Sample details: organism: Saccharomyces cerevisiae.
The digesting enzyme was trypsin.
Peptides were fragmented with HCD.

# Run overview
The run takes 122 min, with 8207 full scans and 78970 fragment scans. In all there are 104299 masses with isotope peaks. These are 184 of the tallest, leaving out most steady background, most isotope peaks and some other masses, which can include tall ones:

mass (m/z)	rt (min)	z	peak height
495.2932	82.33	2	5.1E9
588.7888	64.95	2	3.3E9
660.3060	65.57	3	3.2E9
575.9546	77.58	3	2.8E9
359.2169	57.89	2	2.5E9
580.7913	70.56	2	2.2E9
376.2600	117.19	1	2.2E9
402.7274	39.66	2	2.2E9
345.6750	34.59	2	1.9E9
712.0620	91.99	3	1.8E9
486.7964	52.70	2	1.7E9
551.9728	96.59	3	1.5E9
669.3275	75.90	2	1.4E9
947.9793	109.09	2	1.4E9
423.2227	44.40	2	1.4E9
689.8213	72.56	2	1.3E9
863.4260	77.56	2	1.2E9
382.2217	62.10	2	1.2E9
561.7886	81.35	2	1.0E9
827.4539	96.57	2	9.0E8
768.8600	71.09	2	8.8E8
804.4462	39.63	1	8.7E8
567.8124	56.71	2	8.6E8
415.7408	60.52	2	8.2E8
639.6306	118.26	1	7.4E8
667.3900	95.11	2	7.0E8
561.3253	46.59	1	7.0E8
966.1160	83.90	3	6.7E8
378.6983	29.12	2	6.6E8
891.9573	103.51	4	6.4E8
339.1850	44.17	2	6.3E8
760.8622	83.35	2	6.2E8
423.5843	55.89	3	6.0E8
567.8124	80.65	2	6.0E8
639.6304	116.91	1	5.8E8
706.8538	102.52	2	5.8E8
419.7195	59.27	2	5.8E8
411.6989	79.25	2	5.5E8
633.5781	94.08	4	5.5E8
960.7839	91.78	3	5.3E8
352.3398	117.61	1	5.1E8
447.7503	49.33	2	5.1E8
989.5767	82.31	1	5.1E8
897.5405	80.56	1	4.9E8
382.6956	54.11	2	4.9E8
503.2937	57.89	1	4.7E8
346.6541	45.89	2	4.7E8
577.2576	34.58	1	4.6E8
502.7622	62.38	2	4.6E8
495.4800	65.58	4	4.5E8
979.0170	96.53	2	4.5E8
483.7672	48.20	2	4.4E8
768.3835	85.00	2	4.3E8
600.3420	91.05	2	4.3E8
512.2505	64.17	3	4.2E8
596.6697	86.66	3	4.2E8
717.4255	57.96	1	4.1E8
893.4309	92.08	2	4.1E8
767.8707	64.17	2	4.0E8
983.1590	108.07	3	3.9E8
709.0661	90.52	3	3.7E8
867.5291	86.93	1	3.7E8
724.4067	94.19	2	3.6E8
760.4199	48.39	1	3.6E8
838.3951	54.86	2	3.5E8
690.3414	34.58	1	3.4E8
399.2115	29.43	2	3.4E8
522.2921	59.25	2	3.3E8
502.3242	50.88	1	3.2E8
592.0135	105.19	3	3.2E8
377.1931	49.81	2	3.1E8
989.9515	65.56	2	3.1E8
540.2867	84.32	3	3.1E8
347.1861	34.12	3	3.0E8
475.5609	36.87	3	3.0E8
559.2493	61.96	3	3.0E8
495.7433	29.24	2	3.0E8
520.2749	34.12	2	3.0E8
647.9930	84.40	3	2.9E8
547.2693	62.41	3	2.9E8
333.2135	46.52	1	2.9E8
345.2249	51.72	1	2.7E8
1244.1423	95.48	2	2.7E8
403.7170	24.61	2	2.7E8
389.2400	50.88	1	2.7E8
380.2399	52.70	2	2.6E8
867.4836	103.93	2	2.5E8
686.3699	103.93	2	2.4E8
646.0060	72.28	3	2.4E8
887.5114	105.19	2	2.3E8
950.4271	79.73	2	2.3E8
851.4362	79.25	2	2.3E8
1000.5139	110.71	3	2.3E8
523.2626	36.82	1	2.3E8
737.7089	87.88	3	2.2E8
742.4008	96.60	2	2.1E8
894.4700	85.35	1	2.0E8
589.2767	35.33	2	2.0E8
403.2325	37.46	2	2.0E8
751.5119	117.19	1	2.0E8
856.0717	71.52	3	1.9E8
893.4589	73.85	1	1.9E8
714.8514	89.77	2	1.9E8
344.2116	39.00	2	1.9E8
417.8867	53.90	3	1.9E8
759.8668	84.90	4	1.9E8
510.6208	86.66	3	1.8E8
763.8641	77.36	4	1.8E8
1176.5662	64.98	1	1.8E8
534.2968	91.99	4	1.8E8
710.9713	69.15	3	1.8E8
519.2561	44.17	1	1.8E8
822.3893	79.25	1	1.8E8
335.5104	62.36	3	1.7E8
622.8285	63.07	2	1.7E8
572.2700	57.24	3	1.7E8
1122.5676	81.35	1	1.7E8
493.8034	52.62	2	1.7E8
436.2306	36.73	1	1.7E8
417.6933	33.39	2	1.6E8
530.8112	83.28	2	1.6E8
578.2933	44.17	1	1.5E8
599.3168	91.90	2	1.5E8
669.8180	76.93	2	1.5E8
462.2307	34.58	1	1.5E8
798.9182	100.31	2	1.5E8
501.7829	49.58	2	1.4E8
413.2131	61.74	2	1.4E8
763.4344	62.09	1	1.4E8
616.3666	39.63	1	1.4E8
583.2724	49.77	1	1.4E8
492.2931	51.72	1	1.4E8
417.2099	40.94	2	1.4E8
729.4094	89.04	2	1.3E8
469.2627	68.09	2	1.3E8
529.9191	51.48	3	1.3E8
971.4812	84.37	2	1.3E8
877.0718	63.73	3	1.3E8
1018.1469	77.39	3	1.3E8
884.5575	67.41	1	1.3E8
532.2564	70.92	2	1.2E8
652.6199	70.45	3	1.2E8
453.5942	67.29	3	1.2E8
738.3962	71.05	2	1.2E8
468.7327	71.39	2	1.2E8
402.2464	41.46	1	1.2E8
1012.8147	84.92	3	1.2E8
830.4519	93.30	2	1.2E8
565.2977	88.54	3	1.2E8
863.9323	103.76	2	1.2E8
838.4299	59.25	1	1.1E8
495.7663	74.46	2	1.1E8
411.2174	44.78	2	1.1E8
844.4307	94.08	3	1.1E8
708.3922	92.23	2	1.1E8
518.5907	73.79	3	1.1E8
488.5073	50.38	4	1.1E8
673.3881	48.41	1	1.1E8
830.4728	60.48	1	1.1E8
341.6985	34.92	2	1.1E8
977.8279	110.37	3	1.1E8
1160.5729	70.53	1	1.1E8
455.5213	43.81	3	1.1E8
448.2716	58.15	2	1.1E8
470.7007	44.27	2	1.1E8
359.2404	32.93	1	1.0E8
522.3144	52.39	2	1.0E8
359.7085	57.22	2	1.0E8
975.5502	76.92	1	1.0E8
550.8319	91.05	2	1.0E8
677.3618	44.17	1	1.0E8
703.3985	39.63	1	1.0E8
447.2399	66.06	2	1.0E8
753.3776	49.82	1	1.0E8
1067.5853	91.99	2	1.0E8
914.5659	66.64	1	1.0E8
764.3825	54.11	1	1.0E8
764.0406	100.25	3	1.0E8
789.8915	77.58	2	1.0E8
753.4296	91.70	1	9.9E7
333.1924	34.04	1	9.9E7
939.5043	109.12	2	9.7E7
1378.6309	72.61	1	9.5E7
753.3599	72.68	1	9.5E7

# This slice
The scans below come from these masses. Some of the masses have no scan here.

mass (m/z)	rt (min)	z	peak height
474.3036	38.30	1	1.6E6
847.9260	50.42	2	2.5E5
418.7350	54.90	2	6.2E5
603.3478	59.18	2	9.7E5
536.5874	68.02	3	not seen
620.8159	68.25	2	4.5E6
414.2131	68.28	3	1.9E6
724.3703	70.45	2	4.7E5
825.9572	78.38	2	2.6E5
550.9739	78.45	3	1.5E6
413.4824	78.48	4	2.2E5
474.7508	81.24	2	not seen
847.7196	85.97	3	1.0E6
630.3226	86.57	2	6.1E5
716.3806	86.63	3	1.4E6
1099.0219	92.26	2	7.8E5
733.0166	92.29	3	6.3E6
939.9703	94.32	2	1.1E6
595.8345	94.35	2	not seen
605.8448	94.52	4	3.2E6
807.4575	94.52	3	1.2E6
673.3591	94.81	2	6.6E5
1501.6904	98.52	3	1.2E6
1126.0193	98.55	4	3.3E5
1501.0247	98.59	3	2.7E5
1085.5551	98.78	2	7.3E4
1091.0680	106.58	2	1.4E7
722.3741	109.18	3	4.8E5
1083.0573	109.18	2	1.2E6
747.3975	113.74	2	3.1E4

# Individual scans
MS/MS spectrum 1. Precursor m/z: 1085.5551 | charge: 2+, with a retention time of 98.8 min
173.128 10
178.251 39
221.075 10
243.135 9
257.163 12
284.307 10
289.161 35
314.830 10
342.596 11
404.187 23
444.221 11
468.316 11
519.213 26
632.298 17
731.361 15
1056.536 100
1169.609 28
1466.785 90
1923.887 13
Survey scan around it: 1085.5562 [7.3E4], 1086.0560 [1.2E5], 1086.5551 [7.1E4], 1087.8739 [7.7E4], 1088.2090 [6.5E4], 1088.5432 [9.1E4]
Labelled peaks: 1056.536 (y9) | 1466.785 (y13) | 289.161 (y2) | 1169.609 (y10) | 519.213 (y4) | 404.187 (y3) | 632.298 (y5) | 731.361 (y6) | 173.128 (a2)
Matches:
1) SLSSSNQPSLLPEVVLN(deam)DNR: 90%

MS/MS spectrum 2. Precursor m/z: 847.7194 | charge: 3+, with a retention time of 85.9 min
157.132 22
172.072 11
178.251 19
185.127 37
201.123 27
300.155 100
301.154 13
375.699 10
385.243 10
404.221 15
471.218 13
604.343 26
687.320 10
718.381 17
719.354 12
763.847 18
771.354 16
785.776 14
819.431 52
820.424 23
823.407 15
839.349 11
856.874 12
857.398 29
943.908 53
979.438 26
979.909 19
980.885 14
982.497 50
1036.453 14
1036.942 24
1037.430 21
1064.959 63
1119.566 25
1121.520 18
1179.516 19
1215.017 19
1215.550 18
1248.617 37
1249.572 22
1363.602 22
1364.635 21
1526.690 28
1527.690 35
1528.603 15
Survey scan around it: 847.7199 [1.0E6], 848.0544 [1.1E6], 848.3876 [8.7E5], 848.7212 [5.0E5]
Labelled peaks: 300.155 (b3) | 1064.959 (y17++) | 943.908 (y14++) | 819.431 (y7) | 982.497 (y8) | 1248.617 (y10) | 185.127 (b2) | 1527.690 (y12 M+1) | 1526.690 (y12) | 201.123 (SI internal) | 604.343 (y5) | 979.438 (y15++) | 1119.566 (y9) | 157.132 (a2) | 1363.602 (y11) | 1121.520 (y18++) | 763.847 (y12++) | 718.381 (y6) | 404.221 (y3) | 1036.453 (y16++) | 856.874 (y13++) | 172.072 (GN internal)
Matches:
1) IADLGNAC[+71.0371]WYDEHYTNSIQTR: 90%

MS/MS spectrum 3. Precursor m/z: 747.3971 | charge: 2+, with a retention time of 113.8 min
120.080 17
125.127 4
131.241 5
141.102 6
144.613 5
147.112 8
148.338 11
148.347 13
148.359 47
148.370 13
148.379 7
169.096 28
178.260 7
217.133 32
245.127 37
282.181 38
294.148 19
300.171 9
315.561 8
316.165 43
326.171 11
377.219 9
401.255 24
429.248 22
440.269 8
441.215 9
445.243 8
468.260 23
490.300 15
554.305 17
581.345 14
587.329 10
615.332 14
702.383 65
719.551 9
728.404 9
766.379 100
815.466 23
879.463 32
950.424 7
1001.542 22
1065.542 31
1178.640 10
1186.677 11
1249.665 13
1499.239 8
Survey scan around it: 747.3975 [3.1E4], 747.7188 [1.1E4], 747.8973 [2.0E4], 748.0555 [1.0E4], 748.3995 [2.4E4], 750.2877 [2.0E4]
Labelled peaks: 766.379 (y6) | 702.383 (y6-CH4SO) | 316.165 (b3) | 282.181 (PAL internal) | 245.127 (b2) | 879.463 (y7) | 217.133 (a2) | 1065.542 (y8) | 169.096 (PA internal) | 401.255 (a4) | 815.466 (y7-CH4SO) | 468.260 (PALW internal) | 1001.542 (y8-CH4SO) | 429.248 (b4) | 294.148 (y2) | 120.080 (imm. F) | 554.305 (y4) | 490.300 (y4-CH4SO) | 615.332 (b5) | 581.345 (PALWI internal) | 1249.665 (y10) | 326.171 (IPD internal) | 587.329 (a5) | 1178.640 (y9) | 300.171 (LW internal) | 728.404 (b6) | 441.215 (y3) | 377.219 (y3-CH4SO) | 147.112 (y1) | 141.102 (PA-CO internal)
Matches:
1) FPALWIPDLFM(ox)K: 99%

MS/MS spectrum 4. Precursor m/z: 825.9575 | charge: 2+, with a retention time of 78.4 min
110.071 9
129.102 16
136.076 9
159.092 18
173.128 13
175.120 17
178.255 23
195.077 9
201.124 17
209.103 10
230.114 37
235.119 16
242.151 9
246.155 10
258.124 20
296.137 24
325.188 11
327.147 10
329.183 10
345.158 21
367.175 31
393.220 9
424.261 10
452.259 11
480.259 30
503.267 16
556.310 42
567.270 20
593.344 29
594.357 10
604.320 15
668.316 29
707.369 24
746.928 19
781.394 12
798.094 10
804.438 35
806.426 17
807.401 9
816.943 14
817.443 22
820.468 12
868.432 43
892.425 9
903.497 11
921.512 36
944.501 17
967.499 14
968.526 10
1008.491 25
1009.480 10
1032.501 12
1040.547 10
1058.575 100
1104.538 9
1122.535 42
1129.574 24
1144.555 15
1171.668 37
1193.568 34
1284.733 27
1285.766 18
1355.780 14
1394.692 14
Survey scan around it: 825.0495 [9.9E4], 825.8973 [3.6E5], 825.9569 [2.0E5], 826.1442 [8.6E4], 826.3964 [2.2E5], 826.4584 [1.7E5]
Labelled peaks: 1058.575 (y9) | 1171.668 (y10) | 921.512 (y8) | 367.175 (b4) | 480.259 (b5) | 593.344 (b6) | 1284.733 (y11) | 296.137 (b3) | 817.443 (precursor-NH3++) | 746.928 (y13++) | 175.120 (y1) | 1355.780 (y12) | 816.943 (precursor-H2O++) | 820.468 (y7) | 903.497 (y8-H2O) | 452.259 (y8-H2O++) | 1040.547 (y9-H2O) | 136.076 (imm. Y) | 110.071 (imm. H)
Matches:
1) TGHALLHTLYGQALR: 99%

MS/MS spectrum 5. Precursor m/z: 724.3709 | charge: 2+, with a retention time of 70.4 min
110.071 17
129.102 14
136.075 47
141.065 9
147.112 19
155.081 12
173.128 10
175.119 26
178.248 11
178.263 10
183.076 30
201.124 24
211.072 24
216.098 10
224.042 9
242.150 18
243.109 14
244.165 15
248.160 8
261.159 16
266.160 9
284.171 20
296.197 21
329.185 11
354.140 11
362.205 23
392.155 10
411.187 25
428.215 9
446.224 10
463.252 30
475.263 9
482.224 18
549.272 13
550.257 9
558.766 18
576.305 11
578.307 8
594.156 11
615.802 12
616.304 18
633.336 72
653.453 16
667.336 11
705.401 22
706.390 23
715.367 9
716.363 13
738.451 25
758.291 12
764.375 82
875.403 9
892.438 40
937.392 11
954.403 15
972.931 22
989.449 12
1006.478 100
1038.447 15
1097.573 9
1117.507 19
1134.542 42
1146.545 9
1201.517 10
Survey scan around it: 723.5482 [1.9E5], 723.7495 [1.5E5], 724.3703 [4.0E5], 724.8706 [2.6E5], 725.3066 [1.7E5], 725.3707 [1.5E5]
Labelled peaks: 1006.478 (y9) | 764.375 (y7) | 633.336 (y6) | 1134.542 (y10) | 892.438 (y8) | 175.119 (y1) | 201.124 (b2) | 296.197 (b3-H2O) | 1117.507 (y10-NH3) | 242.150 (LQ internal) | 616.304 (y6-NH3) | 558.766 (y10-H2O++) | 243.109 (QN internal) | 989.449 (y9-NH3) | 615.802 (y11-NH3++) | 667.336 (b6-NH3) | 329.185 (SLQ internal) | 576.305 (y5) | 216.098 (TN internal) | 173.128 (a2) | 475.263 (y4) | 875.403 (y8-NH3) | 715.367 (precursor-H2O++)
Matches:
1) LSLQNQMGTNSVR: 99%

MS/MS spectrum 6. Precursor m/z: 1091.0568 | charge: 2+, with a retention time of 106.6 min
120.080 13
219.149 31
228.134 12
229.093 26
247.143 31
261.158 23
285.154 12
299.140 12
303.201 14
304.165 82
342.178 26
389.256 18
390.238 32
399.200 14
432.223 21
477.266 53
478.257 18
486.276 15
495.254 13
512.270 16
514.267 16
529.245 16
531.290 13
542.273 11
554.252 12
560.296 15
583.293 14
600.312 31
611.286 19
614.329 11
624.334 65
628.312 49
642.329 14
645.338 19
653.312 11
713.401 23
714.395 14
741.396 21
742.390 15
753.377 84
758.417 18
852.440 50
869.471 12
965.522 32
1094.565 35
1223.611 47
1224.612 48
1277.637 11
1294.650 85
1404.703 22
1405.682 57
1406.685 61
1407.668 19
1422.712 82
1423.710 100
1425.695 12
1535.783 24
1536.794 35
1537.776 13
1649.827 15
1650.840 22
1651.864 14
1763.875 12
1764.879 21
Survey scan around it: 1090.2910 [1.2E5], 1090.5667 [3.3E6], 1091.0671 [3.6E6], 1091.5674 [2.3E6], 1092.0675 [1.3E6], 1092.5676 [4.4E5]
Labelled peaks: 600.312 (b5-H2O) | 261.158 (b2) | 560.296 (y6) | 120.080 (imm. F)
Matches:
1) LFLEDETTEGIIM(ox)LGEIGGK: 60%

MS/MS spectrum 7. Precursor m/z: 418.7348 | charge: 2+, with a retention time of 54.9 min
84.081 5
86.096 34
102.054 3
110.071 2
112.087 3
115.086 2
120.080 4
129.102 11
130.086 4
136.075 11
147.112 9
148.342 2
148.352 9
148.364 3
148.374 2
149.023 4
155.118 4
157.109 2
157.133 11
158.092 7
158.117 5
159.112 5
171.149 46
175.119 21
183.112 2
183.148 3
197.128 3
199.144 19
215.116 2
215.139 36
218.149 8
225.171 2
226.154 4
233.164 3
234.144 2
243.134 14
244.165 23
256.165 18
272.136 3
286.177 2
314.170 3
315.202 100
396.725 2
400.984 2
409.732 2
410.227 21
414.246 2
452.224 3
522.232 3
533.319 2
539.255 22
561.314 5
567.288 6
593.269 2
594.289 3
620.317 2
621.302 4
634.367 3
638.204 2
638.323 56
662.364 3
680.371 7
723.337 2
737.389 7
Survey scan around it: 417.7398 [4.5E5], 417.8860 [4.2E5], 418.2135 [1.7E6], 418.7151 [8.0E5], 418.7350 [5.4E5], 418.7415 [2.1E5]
Labelled peaks: 638.323 (y5) | 171.149 (a2) | 539.255 (y4) | 175.119 (y1) | 199.144 (b2) | 136.075 (imm. Y) | 158.092 (y1-NH3) | 737.389 (y6) | 621.302 (y5-NH3) | 272.136 (y2-NH3) | 452.224 (y3) | 522.232 (y4-NH3) | 112.087 (imm. R-NH3) | 286.177 (VVS internal) | 409.732 (precursor-H2O++) | 620.317 (y5-H2O) | 157.109 (y1-H2O)
Matches:
1) VVVSYNR: 98%

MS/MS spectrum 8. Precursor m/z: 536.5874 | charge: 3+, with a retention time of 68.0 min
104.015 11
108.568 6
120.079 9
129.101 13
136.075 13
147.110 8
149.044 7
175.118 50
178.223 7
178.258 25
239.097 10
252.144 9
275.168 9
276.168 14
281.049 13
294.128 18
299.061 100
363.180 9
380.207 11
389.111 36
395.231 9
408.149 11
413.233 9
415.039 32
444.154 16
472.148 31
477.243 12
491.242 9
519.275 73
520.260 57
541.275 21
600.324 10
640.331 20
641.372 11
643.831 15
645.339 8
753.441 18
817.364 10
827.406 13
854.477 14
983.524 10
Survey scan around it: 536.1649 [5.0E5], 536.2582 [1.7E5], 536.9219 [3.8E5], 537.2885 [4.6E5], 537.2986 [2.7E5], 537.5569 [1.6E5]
Labelled peaks: 175.118 (y1) | 541.275 (y4) | 294.128 (a2) | 753.441 (y6) | 643.831 (y11++) | 854.477 (y7) | 276.168 (y2) | 983.524 (y8) | 120.079 (imm. F) | 413.233 (y3)
Matches:
1) C[+71.0371]FSSEETLVQHTR: 90%

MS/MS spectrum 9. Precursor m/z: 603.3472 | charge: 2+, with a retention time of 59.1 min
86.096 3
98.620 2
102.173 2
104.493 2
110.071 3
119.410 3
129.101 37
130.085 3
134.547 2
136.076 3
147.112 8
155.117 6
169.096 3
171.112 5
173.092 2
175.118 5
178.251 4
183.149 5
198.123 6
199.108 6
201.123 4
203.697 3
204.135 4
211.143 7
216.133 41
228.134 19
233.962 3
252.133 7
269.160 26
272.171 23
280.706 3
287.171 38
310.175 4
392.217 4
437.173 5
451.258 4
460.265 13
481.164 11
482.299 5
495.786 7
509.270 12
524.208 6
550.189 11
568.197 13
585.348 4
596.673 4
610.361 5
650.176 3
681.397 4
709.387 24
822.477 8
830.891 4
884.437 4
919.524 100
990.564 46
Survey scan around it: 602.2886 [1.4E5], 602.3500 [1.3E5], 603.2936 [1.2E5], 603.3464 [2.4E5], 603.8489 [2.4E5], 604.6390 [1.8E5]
Labelled peaks: 919.524 (y8) | 990.564 (y9) | 216.133 (b2) | 287.171 (b3) | 129.101 (y1-H2O) | 269.160 (b3-H2O) | 709.387 (y6) | 460.265 (y8++) | 509.270 (y4) | 822.477 (y7) | 147.112 (y1) | 495.786 (y9++) | 211.143 (PI internal) | 198.123 (b2-H2O) | 199.108 (b2-NH3) | 482.299 (PITVA internal) | 171.112 (VA internal) | 183.149 (PI-CO internal) | 201.123 (TV internal) | 310.175 (y2) | 451.258 (y8-H2O++) | 169.096 (AP internal) | 136.076 (imm. Y) | 130.085 (y1-NH3) | 86.096 (imm. L/I)
Matches:
1) SKAPITVAQYK: 99%

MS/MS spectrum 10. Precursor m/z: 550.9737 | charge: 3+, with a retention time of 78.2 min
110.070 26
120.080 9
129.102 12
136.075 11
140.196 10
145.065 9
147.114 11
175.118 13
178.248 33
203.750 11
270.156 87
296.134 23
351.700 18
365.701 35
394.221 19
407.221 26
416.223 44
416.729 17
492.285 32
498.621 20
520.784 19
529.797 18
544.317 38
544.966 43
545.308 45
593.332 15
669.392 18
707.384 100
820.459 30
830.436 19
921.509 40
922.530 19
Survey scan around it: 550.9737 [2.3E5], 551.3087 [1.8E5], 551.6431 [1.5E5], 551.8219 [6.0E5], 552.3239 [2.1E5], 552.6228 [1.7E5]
The same neutral mass as scan 4, in a different charge state and at about the same time. Shared peaks include that scan's b3, b6, y1, y7 and y8.
Labelled peaks: 707.384 (y6) | 545.308 (precursor-NH3+++) | 416.223 (b8++) | 544.966 (precursor-H2O+++) | 921.509 (y8) | 544.317 (y5) | 365.701 (b7++) | 820.459 (y7) | 110.070 (imm. H) | 407.221 (b8-H2O++) | 296.134 (b3) | 520.784 (y9-H2O++) | 669.392 (y12-H2O++) | 529.797 (y9++) | 593.332 (b6) | 175.118 (y1) | 136.075 (imm. Y)
Matches:
1) TGHALLHTLYGQALR: 99%

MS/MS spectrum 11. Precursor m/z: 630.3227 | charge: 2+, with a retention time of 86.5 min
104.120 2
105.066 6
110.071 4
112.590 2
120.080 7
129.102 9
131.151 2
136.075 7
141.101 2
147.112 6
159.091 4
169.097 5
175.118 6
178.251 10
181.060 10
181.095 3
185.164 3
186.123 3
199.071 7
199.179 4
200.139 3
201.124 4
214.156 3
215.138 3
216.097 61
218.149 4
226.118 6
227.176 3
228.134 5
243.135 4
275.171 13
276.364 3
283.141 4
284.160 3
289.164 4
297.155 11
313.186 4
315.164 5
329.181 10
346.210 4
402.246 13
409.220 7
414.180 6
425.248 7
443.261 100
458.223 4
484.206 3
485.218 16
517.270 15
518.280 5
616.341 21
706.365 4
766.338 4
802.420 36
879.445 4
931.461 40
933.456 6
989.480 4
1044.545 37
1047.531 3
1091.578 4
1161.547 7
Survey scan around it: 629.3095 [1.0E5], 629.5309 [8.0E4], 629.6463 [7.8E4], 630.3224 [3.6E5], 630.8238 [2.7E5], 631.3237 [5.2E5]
Labelled peaks: 216.097 (b2) | 931.461 (y7) | 1044.545 (y8) | 802.420 (y6) | 616.341 (y5) | 517.270 (y4) | 402.246 (y3) | 329.181 (b3) | 199.071 (b2-NH3) | 175.118 (y1) | 228.134 (IN internal) | 159.091 (imm. W) | 289.164 (y2) | 458.223 (b4) | 243.135 (IE internal) | 215.138 (IE-CO internal) | 200.139 (IN-CO internal)
Matches:
1) SQIEWVDINR: 99%

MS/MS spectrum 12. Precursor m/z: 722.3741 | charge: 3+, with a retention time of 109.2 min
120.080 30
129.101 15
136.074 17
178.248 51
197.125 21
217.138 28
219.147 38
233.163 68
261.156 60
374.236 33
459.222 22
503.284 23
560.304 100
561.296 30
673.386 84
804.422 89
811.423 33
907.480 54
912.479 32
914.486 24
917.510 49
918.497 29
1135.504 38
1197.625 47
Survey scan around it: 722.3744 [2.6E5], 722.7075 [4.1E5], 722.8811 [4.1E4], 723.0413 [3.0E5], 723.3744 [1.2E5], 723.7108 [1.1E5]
Labelled peaks: 560.304 (y6) | 804.422 (y8) | 673.386 (y7) | 233.163 (a2) | 261.156 (b2) | 917.510 (y9) | 1135.504 (b10) | 374.236 (y4) | 120.080 (imm. F) | 503.284 (b4) | 129.101 (y1-H2O)
Matches:
1) LFLEDETTEGIIMLGEIGGK: 90%

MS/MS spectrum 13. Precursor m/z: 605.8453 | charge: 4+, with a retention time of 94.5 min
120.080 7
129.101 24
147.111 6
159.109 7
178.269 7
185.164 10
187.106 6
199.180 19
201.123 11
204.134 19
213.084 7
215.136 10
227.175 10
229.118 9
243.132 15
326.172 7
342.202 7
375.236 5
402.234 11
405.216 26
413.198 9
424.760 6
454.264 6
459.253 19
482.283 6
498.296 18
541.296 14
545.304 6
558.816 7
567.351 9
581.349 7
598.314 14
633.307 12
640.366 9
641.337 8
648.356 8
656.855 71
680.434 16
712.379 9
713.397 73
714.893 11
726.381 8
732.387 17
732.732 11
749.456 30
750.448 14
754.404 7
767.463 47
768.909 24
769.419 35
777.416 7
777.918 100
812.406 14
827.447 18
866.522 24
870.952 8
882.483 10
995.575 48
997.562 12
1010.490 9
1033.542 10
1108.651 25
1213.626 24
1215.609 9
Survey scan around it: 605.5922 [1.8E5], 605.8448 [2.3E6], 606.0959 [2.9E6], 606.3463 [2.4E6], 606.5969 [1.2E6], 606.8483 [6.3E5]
Labelled peaks: 777.918 (y14++) | 713.397 (y13++) | 656.855 (y12++) | 995.575 (b9) | 767.463 (b7) | 769.419 (y14-NH3++) | 749.456 (b7-H2O) | 405.216 (y11+++) | 1108.651 (b10) | 768.909 (y14-H2O++) | 1213.626 (y11) | 129.101 (y1-H2O) | 866.522 (b8) | 199.180 (a2) | 204.134 (y2) | 459.253 (y5) | 827.447 (y15++) | 498.296 (b9++) | 680.434 (b6) | 243.132 (EL internal) | 598.314 (y11-H2O++) | 750.448 (b7-NH3) | 633.307 (y6) | 402.234 (y4) | 201.123 (LS internal) | 1033.542 (y19++) | 227.175 (b2) | 567.351 (b5) | 229.118 (DL internal) | 870.952 (y16++) | 342.202 (VEL internal) | 213.084 (PD internal) | 326.172 (PDL internal) | 424.760 (b8-H2O++) | 187.106 (y2-NH3) | 147.111 (y1) | 454.264 (LKPD internal) | 375.236 (b7-H2O++)
Matches:
1) LLKPDLSVELVPLRDVC[+71.0371]GPTGK: 90%

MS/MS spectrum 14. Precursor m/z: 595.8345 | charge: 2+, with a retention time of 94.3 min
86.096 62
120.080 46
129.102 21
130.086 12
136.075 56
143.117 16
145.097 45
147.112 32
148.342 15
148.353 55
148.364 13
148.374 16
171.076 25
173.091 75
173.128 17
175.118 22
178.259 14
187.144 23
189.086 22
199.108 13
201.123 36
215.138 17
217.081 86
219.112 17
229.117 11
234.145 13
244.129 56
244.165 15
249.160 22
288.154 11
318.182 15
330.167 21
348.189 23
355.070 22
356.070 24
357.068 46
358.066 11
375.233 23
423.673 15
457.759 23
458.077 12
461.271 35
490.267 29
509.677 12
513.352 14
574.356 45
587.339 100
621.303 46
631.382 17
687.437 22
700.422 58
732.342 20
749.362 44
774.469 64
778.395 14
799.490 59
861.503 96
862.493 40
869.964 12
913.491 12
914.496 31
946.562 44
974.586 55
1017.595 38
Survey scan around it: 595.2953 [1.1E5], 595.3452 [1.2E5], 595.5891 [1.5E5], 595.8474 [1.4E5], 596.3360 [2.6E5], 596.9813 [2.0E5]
Labelled peaks: 861.503 (y8) | 217.081 (b2) | 774.469 (y7) | 86.096 (imm. L/I) | 974.586 (y9) | 574.356 (y5) | 461.271 (y4) | 147.112 (y1) | 348.189 (y3) | 687.437 (y6) | 189.086 (a2) | 330.167 (b3) | 129.102 (y1-H2O) | 234.145 (y2) | 130.086 (y1-NH3) | 288.154 (LSS internal)
Matches:
1) TDLSSILLNSK: 99%

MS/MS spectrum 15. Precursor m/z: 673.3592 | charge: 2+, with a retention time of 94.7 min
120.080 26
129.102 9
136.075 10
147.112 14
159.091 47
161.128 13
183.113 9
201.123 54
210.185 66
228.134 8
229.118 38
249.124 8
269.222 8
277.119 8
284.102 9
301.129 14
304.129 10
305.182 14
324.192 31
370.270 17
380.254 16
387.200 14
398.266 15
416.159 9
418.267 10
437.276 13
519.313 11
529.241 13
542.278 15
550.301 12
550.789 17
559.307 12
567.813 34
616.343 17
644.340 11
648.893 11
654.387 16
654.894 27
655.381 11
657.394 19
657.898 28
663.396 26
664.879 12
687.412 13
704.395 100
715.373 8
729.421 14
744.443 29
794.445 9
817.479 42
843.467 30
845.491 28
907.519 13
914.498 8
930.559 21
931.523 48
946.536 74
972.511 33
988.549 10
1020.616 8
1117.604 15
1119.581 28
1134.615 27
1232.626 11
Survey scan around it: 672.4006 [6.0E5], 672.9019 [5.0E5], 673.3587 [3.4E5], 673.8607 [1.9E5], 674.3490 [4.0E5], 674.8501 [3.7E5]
Labelled peaks: 704.395 (y7) | 201.123 (a2) | 931.523 (y9) | 159.091 (imm. W) | 817.479 (y8) | 229.118 (b2) | 324.192 (y6++) | 550.789 (y10-NH3++) | 1117.604 (y10) | 305.182 (y3) | 387.200 (a3) | 147.112 (y1) | 529.241 (b4) | 559.307 (y10++) | 550.301 (y10-H2O++) | 1232.626 (y11) | 519.313 (y5) | 418.267 (y4) | 416.159 (DWN internal) | 129.102 (y1-H2O) | 914.498 (y9-NH3)
Matches:
1) LDWNLGQTLGTK: 99%

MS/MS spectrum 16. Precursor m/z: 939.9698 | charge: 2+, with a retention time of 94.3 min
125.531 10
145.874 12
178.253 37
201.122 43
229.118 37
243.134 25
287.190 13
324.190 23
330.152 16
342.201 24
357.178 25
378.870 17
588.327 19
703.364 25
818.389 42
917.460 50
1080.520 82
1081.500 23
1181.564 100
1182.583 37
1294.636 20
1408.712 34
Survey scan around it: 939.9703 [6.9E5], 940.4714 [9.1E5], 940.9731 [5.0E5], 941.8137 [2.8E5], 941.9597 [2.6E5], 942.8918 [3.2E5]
Labelled peaks: 1181.564 (y10) | 1080.520 (y9) | 917.460 (y8) | 201.122 (a2) | 818.389 (y7) | 229.118 (b2) | 1408.712 (y12) | 243.134 (LE internal) | 703.364 (y6) | 357.178 (LEN internal) | 342.201 (b3) | 324.190 (b3-H2O) | 1294.636 (y11) | 588.327 (y5)
Matches:
1) EVLENLTYVDDNDVLK: 99%

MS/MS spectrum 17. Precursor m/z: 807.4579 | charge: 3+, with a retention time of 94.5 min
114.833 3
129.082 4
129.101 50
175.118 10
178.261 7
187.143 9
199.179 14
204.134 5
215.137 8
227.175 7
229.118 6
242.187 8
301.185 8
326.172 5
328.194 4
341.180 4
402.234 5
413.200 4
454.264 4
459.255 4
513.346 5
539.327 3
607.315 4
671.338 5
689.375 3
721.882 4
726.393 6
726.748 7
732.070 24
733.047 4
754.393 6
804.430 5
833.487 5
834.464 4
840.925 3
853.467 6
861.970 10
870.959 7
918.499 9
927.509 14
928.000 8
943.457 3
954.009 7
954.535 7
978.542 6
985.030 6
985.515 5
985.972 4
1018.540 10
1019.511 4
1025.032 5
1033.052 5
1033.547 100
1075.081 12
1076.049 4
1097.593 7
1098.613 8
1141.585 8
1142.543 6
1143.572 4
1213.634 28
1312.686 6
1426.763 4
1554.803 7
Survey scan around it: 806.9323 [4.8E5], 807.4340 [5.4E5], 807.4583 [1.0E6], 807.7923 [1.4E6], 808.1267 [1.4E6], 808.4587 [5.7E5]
Same neutral mass as scan 13, in a different charge state and at about the same time. Shared peaks include scan 13's b2, y2, y4, y5, y11, y16++ and y19++.
Labelled peaks: 1033.547 (y19++) | 129.101 (y1-H2O) | 1213.634 (y11) | 732.070 (y20+++) | 199.179 (a2) | 927.509 (y17++) | 861.970 (y16-H2O++) | 918.499 (y17-H2O++) | 242.187 (LK internal) | 227.175 (b2) | 1097.593 (y20++) | 1554.803 (y14) | 870.959 (y16++) | 229.118 (DL internal) | 1312.686 (y12) | 978.542 (b9-NH3) | 985.030 (y18++) | 402.234 (y4) | 326.172 (PDL internal) | 204.134 (y2) | 1025.032 (y19-NH3++) | 459.255 (y5) | 413.200 (PDLS internal) | 341.180 (KPD internal) | 607.315 (y11++) | 454.264 (LKPD internal)
Matches:
1) LLKPDLSVELVPLRDVC[+71.0371]GPTGK: 90%

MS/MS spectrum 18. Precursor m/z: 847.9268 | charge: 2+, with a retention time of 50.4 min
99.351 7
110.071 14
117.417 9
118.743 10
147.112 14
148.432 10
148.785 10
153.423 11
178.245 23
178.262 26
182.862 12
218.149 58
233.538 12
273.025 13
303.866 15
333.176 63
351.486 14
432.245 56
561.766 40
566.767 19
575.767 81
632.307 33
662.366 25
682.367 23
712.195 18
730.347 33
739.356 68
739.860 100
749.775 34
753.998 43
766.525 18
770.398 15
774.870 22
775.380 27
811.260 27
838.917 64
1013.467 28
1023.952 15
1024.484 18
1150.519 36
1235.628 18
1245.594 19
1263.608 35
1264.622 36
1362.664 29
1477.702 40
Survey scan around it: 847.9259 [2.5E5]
Labelled peaks: 739.860 (b12++ M+1) | 575.767 (b9++) | 739.356 (b12++) | 838.917 (precursor-H2O++) | 333.176 (y3) | 218.149 (y2) | 432.245 (y4) | 1477.702 (b12) | 1150.519 (b9) | 1264.622 (b10 M+1) | 1263.608 (b10) | 730.347 (b12-H2O++) | 632.307 (b10++) | 1362.664 (b11) | 1013.467 (b8) | 774.870 (b13++) | 566.767 (b9-H2O++) | 1245.594 (b10-H2O) | 110.071 (imm. H) | 147.112 (y1)
Matches:
1) EQDQIRNEHIVDAK: 90%

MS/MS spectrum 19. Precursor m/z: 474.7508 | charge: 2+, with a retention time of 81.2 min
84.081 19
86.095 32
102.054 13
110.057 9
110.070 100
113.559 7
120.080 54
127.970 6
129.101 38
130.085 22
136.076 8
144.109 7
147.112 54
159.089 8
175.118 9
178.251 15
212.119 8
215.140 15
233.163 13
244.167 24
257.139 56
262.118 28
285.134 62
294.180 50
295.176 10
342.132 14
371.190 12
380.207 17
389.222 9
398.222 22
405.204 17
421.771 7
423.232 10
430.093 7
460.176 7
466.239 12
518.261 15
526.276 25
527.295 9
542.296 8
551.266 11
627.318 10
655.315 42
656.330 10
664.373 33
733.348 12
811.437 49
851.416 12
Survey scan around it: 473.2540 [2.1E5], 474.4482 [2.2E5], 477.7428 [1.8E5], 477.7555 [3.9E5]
Labelled peaks: 110.070 (imm. H) | 285.134 (b2) | 257.139 (a2) | 120.080 (imm. F) | 147.112 (y1) | 294.180 (y2) | 811.437 (y6) | 655.315 (b5) | 129.101 (y1-H2O) | 664.373 (y5) | 86.095 (imm. L/I) | 526.276 (b4) | 130.085 (y1-NH3) | 398.222 (b3) | 84.081 (imm. K-NH3) | 380.207 (b3-H2O) | 518.261 (FIQE internal) | 102.054 (imm. E) | 371.190 (IQE internal) | 466.239 (precursor-NH3++) | 423.232 (y3)
Matches:
1) HFIQEFK: 99%

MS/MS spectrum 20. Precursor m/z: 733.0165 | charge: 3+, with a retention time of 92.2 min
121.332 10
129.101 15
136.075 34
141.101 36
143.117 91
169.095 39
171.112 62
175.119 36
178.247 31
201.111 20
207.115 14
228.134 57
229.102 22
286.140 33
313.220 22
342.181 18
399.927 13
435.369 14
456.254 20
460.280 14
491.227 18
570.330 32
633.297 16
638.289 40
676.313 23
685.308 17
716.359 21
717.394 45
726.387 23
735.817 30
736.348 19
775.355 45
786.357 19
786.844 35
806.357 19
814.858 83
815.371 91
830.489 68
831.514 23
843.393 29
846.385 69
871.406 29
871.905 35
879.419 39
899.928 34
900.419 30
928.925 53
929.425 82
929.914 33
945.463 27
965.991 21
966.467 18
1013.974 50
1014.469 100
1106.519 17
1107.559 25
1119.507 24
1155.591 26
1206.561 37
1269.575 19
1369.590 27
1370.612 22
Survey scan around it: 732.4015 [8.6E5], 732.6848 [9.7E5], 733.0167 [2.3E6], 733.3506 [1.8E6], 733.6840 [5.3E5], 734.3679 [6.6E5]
Labelled peaks: 1014.469 (y18++ M+1) | 143.117 (a2) | 814.858 (y14++) | 929.425 (y16++ M+1) | 846.385 (y7) | 171.112 (b2) | 228.134 (b3) | 928.925 (y16++) | 1013.974 (y18++) | 775.355 (y6) | 638.289 (y5) | 1206.561 (y10) | 175.119 (y1) | 871.905 (y15++ M+1) | 136.075 (imm. Y) | 286.140 (GID internal) | 735.817 (y12++) | 871.406 (y15++) | 1369.590 (y11) | 945.463 (y8) | 1119.507 (y9) | 676.313 (y18+++) | 456.254 (b5) | 786.357 (y13++) | 806.357 (y14-NH3++) | 491.227 (y4) | 685.308 (y11++)
Matches:
1) AVGIDLGTTYSC[+71.0371]VAHFSNDR: 90%

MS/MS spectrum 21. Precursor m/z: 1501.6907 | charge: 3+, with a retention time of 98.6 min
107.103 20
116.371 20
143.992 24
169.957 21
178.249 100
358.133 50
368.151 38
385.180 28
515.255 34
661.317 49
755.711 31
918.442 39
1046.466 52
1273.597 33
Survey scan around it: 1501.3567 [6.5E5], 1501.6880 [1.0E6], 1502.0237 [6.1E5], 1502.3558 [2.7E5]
Labelled peaks: 1046.466 (y8) | 358.133 (b3) | 661.317 (y5) | 515.255 (y4-NH3) | 1273.597 (y10) | 385.180 (QQQ internal)
Matches:
1) NENLFLSDLSHFSADQEQQQQQQQQQQQVQEQEQEQK picked at isotope +2: 55%

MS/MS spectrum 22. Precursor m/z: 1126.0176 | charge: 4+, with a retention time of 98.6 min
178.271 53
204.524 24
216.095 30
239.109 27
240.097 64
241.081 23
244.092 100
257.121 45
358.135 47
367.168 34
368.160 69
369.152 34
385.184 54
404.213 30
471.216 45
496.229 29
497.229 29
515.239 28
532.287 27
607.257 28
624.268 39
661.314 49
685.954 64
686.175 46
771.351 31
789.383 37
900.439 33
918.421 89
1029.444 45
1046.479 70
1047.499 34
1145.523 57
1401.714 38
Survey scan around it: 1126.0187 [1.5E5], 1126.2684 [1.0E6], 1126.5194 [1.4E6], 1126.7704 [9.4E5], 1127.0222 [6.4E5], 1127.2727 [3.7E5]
Labelled peaks: 244.092 (b2) | 918.421 (y7) | 1046.479 (y8) | 1145.523 (y9) | 385.184 (QQQ internal) | 661.314 (y5) | 358.135 (b3) | 1029.444 (y8-NH3) | 471.216 (b4) | 789.383 (y6) | 771.351 (y6-H2O) | 404.213 (y3) | 216.095 (a2) | 515.239 (y4-NH3)
Matches:
1) NENLFLSDLSHFSADQEQQQQQQQQQQQVQEQEQEQK: 90%

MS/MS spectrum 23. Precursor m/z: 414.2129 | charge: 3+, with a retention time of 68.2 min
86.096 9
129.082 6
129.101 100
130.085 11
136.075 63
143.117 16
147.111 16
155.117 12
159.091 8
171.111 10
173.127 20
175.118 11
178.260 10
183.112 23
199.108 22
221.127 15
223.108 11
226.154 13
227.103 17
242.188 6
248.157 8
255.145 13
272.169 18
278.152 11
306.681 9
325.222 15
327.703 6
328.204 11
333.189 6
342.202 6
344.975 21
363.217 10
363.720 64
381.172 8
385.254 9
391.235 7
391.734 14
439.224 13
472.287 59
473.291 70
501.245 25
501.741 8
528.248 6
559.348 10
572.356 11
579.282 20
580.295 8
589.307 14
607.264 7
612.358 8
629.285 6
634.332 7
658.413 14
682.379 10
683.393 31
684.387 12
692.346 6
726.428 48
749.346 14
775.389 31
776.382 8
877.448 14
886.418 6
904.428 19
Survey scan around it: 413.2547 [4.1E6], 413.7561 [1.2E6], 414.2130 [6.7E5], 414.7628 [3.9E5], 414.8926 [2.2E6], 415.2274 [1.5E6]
Labelled peaks: 129.101 (y1-H2O) | 136.075 (imm. Y) | 147.111 (y1) | 749.346 (y6) | 877.448 (y7) | 439.224 (y7++) | 223.108 (a2) | 130.085 (y1-NH3) | 278.152 (y2) | 86.096 (imm. L/I) | 391.235 (y3)
Matches:
1) YSLKDNEIMK: 99%

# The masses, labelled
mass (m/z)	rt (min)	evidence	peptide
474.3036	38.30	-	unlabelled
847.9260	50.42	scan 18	EQDQIRNEHIVDAK
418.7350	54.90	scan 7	VVVSYNR
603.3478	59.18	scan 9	SKAPITVAQYK
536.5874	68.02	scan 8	C[+71.0371]FSSEETLVQHTR
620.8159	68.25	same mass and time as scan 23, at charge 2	YSLKDNEIMK
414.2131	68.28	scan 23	YSLKDNEIMK
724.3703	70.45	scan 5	LSLQNQMGTNSVR
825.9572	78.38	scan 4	TGHALLHTLYGQALR
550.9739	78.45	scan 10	TGHALLHTLYGQALR
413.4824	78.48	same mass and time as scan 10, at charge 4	TGHALLHTLYGQALR
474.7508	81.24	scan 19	HFIQEFK
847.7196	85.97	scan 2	IADLGNAC[+71.0371]WYDEHYTNSIQTR
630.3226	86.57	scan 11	SQIEWVDINR
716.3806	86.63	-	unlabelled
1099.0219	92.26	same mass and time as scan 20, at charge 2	AVGIDLGTTYSC[+71.0371]VAHFSNDR
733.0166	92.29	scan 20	AVGIDLGTTYSC[+71.0371]VAHFSNDR
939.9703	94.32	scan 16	EVLENLTYVDDNDVLK
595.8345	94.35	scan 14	TDLSSILLNSK
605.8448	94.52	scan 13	LLKPDLSVELVPLRDVC[+71.0371]GPTGK
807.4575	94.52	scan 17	LLKPDLSVELVPLRDVC[+71.0371]GPTGK
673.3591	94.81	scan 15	LDWNLGQTLGTK
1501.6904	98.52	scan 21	NENLFLSDLSHFSADQEQQQQQQQQQQQVQEQEQEQK picked at isotope +2 (uncertain)
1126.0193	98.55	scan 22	NENLFLSDLSHFSADQEQQQQQQQQQQQVQEQEQEQK
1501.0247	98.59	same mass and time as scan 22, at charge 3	NENLFLSDLSHFSADQEQQQQQQQQQQQVQEQEQEQK
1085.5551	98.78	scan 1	SLSSSNQPSLLPEVVLN(deam)DNR
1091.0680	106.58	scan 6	LFLEDETTEGIIM(ox)LGEIGGK (uncertain)
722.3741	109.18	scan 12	LFLEDETTEGIIMLGEIGGK
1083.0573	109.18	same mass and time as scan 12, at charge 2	LFLEDETTEGIIMLGEIGGK
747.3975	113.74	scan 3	FPALWIPDLFM(ox)K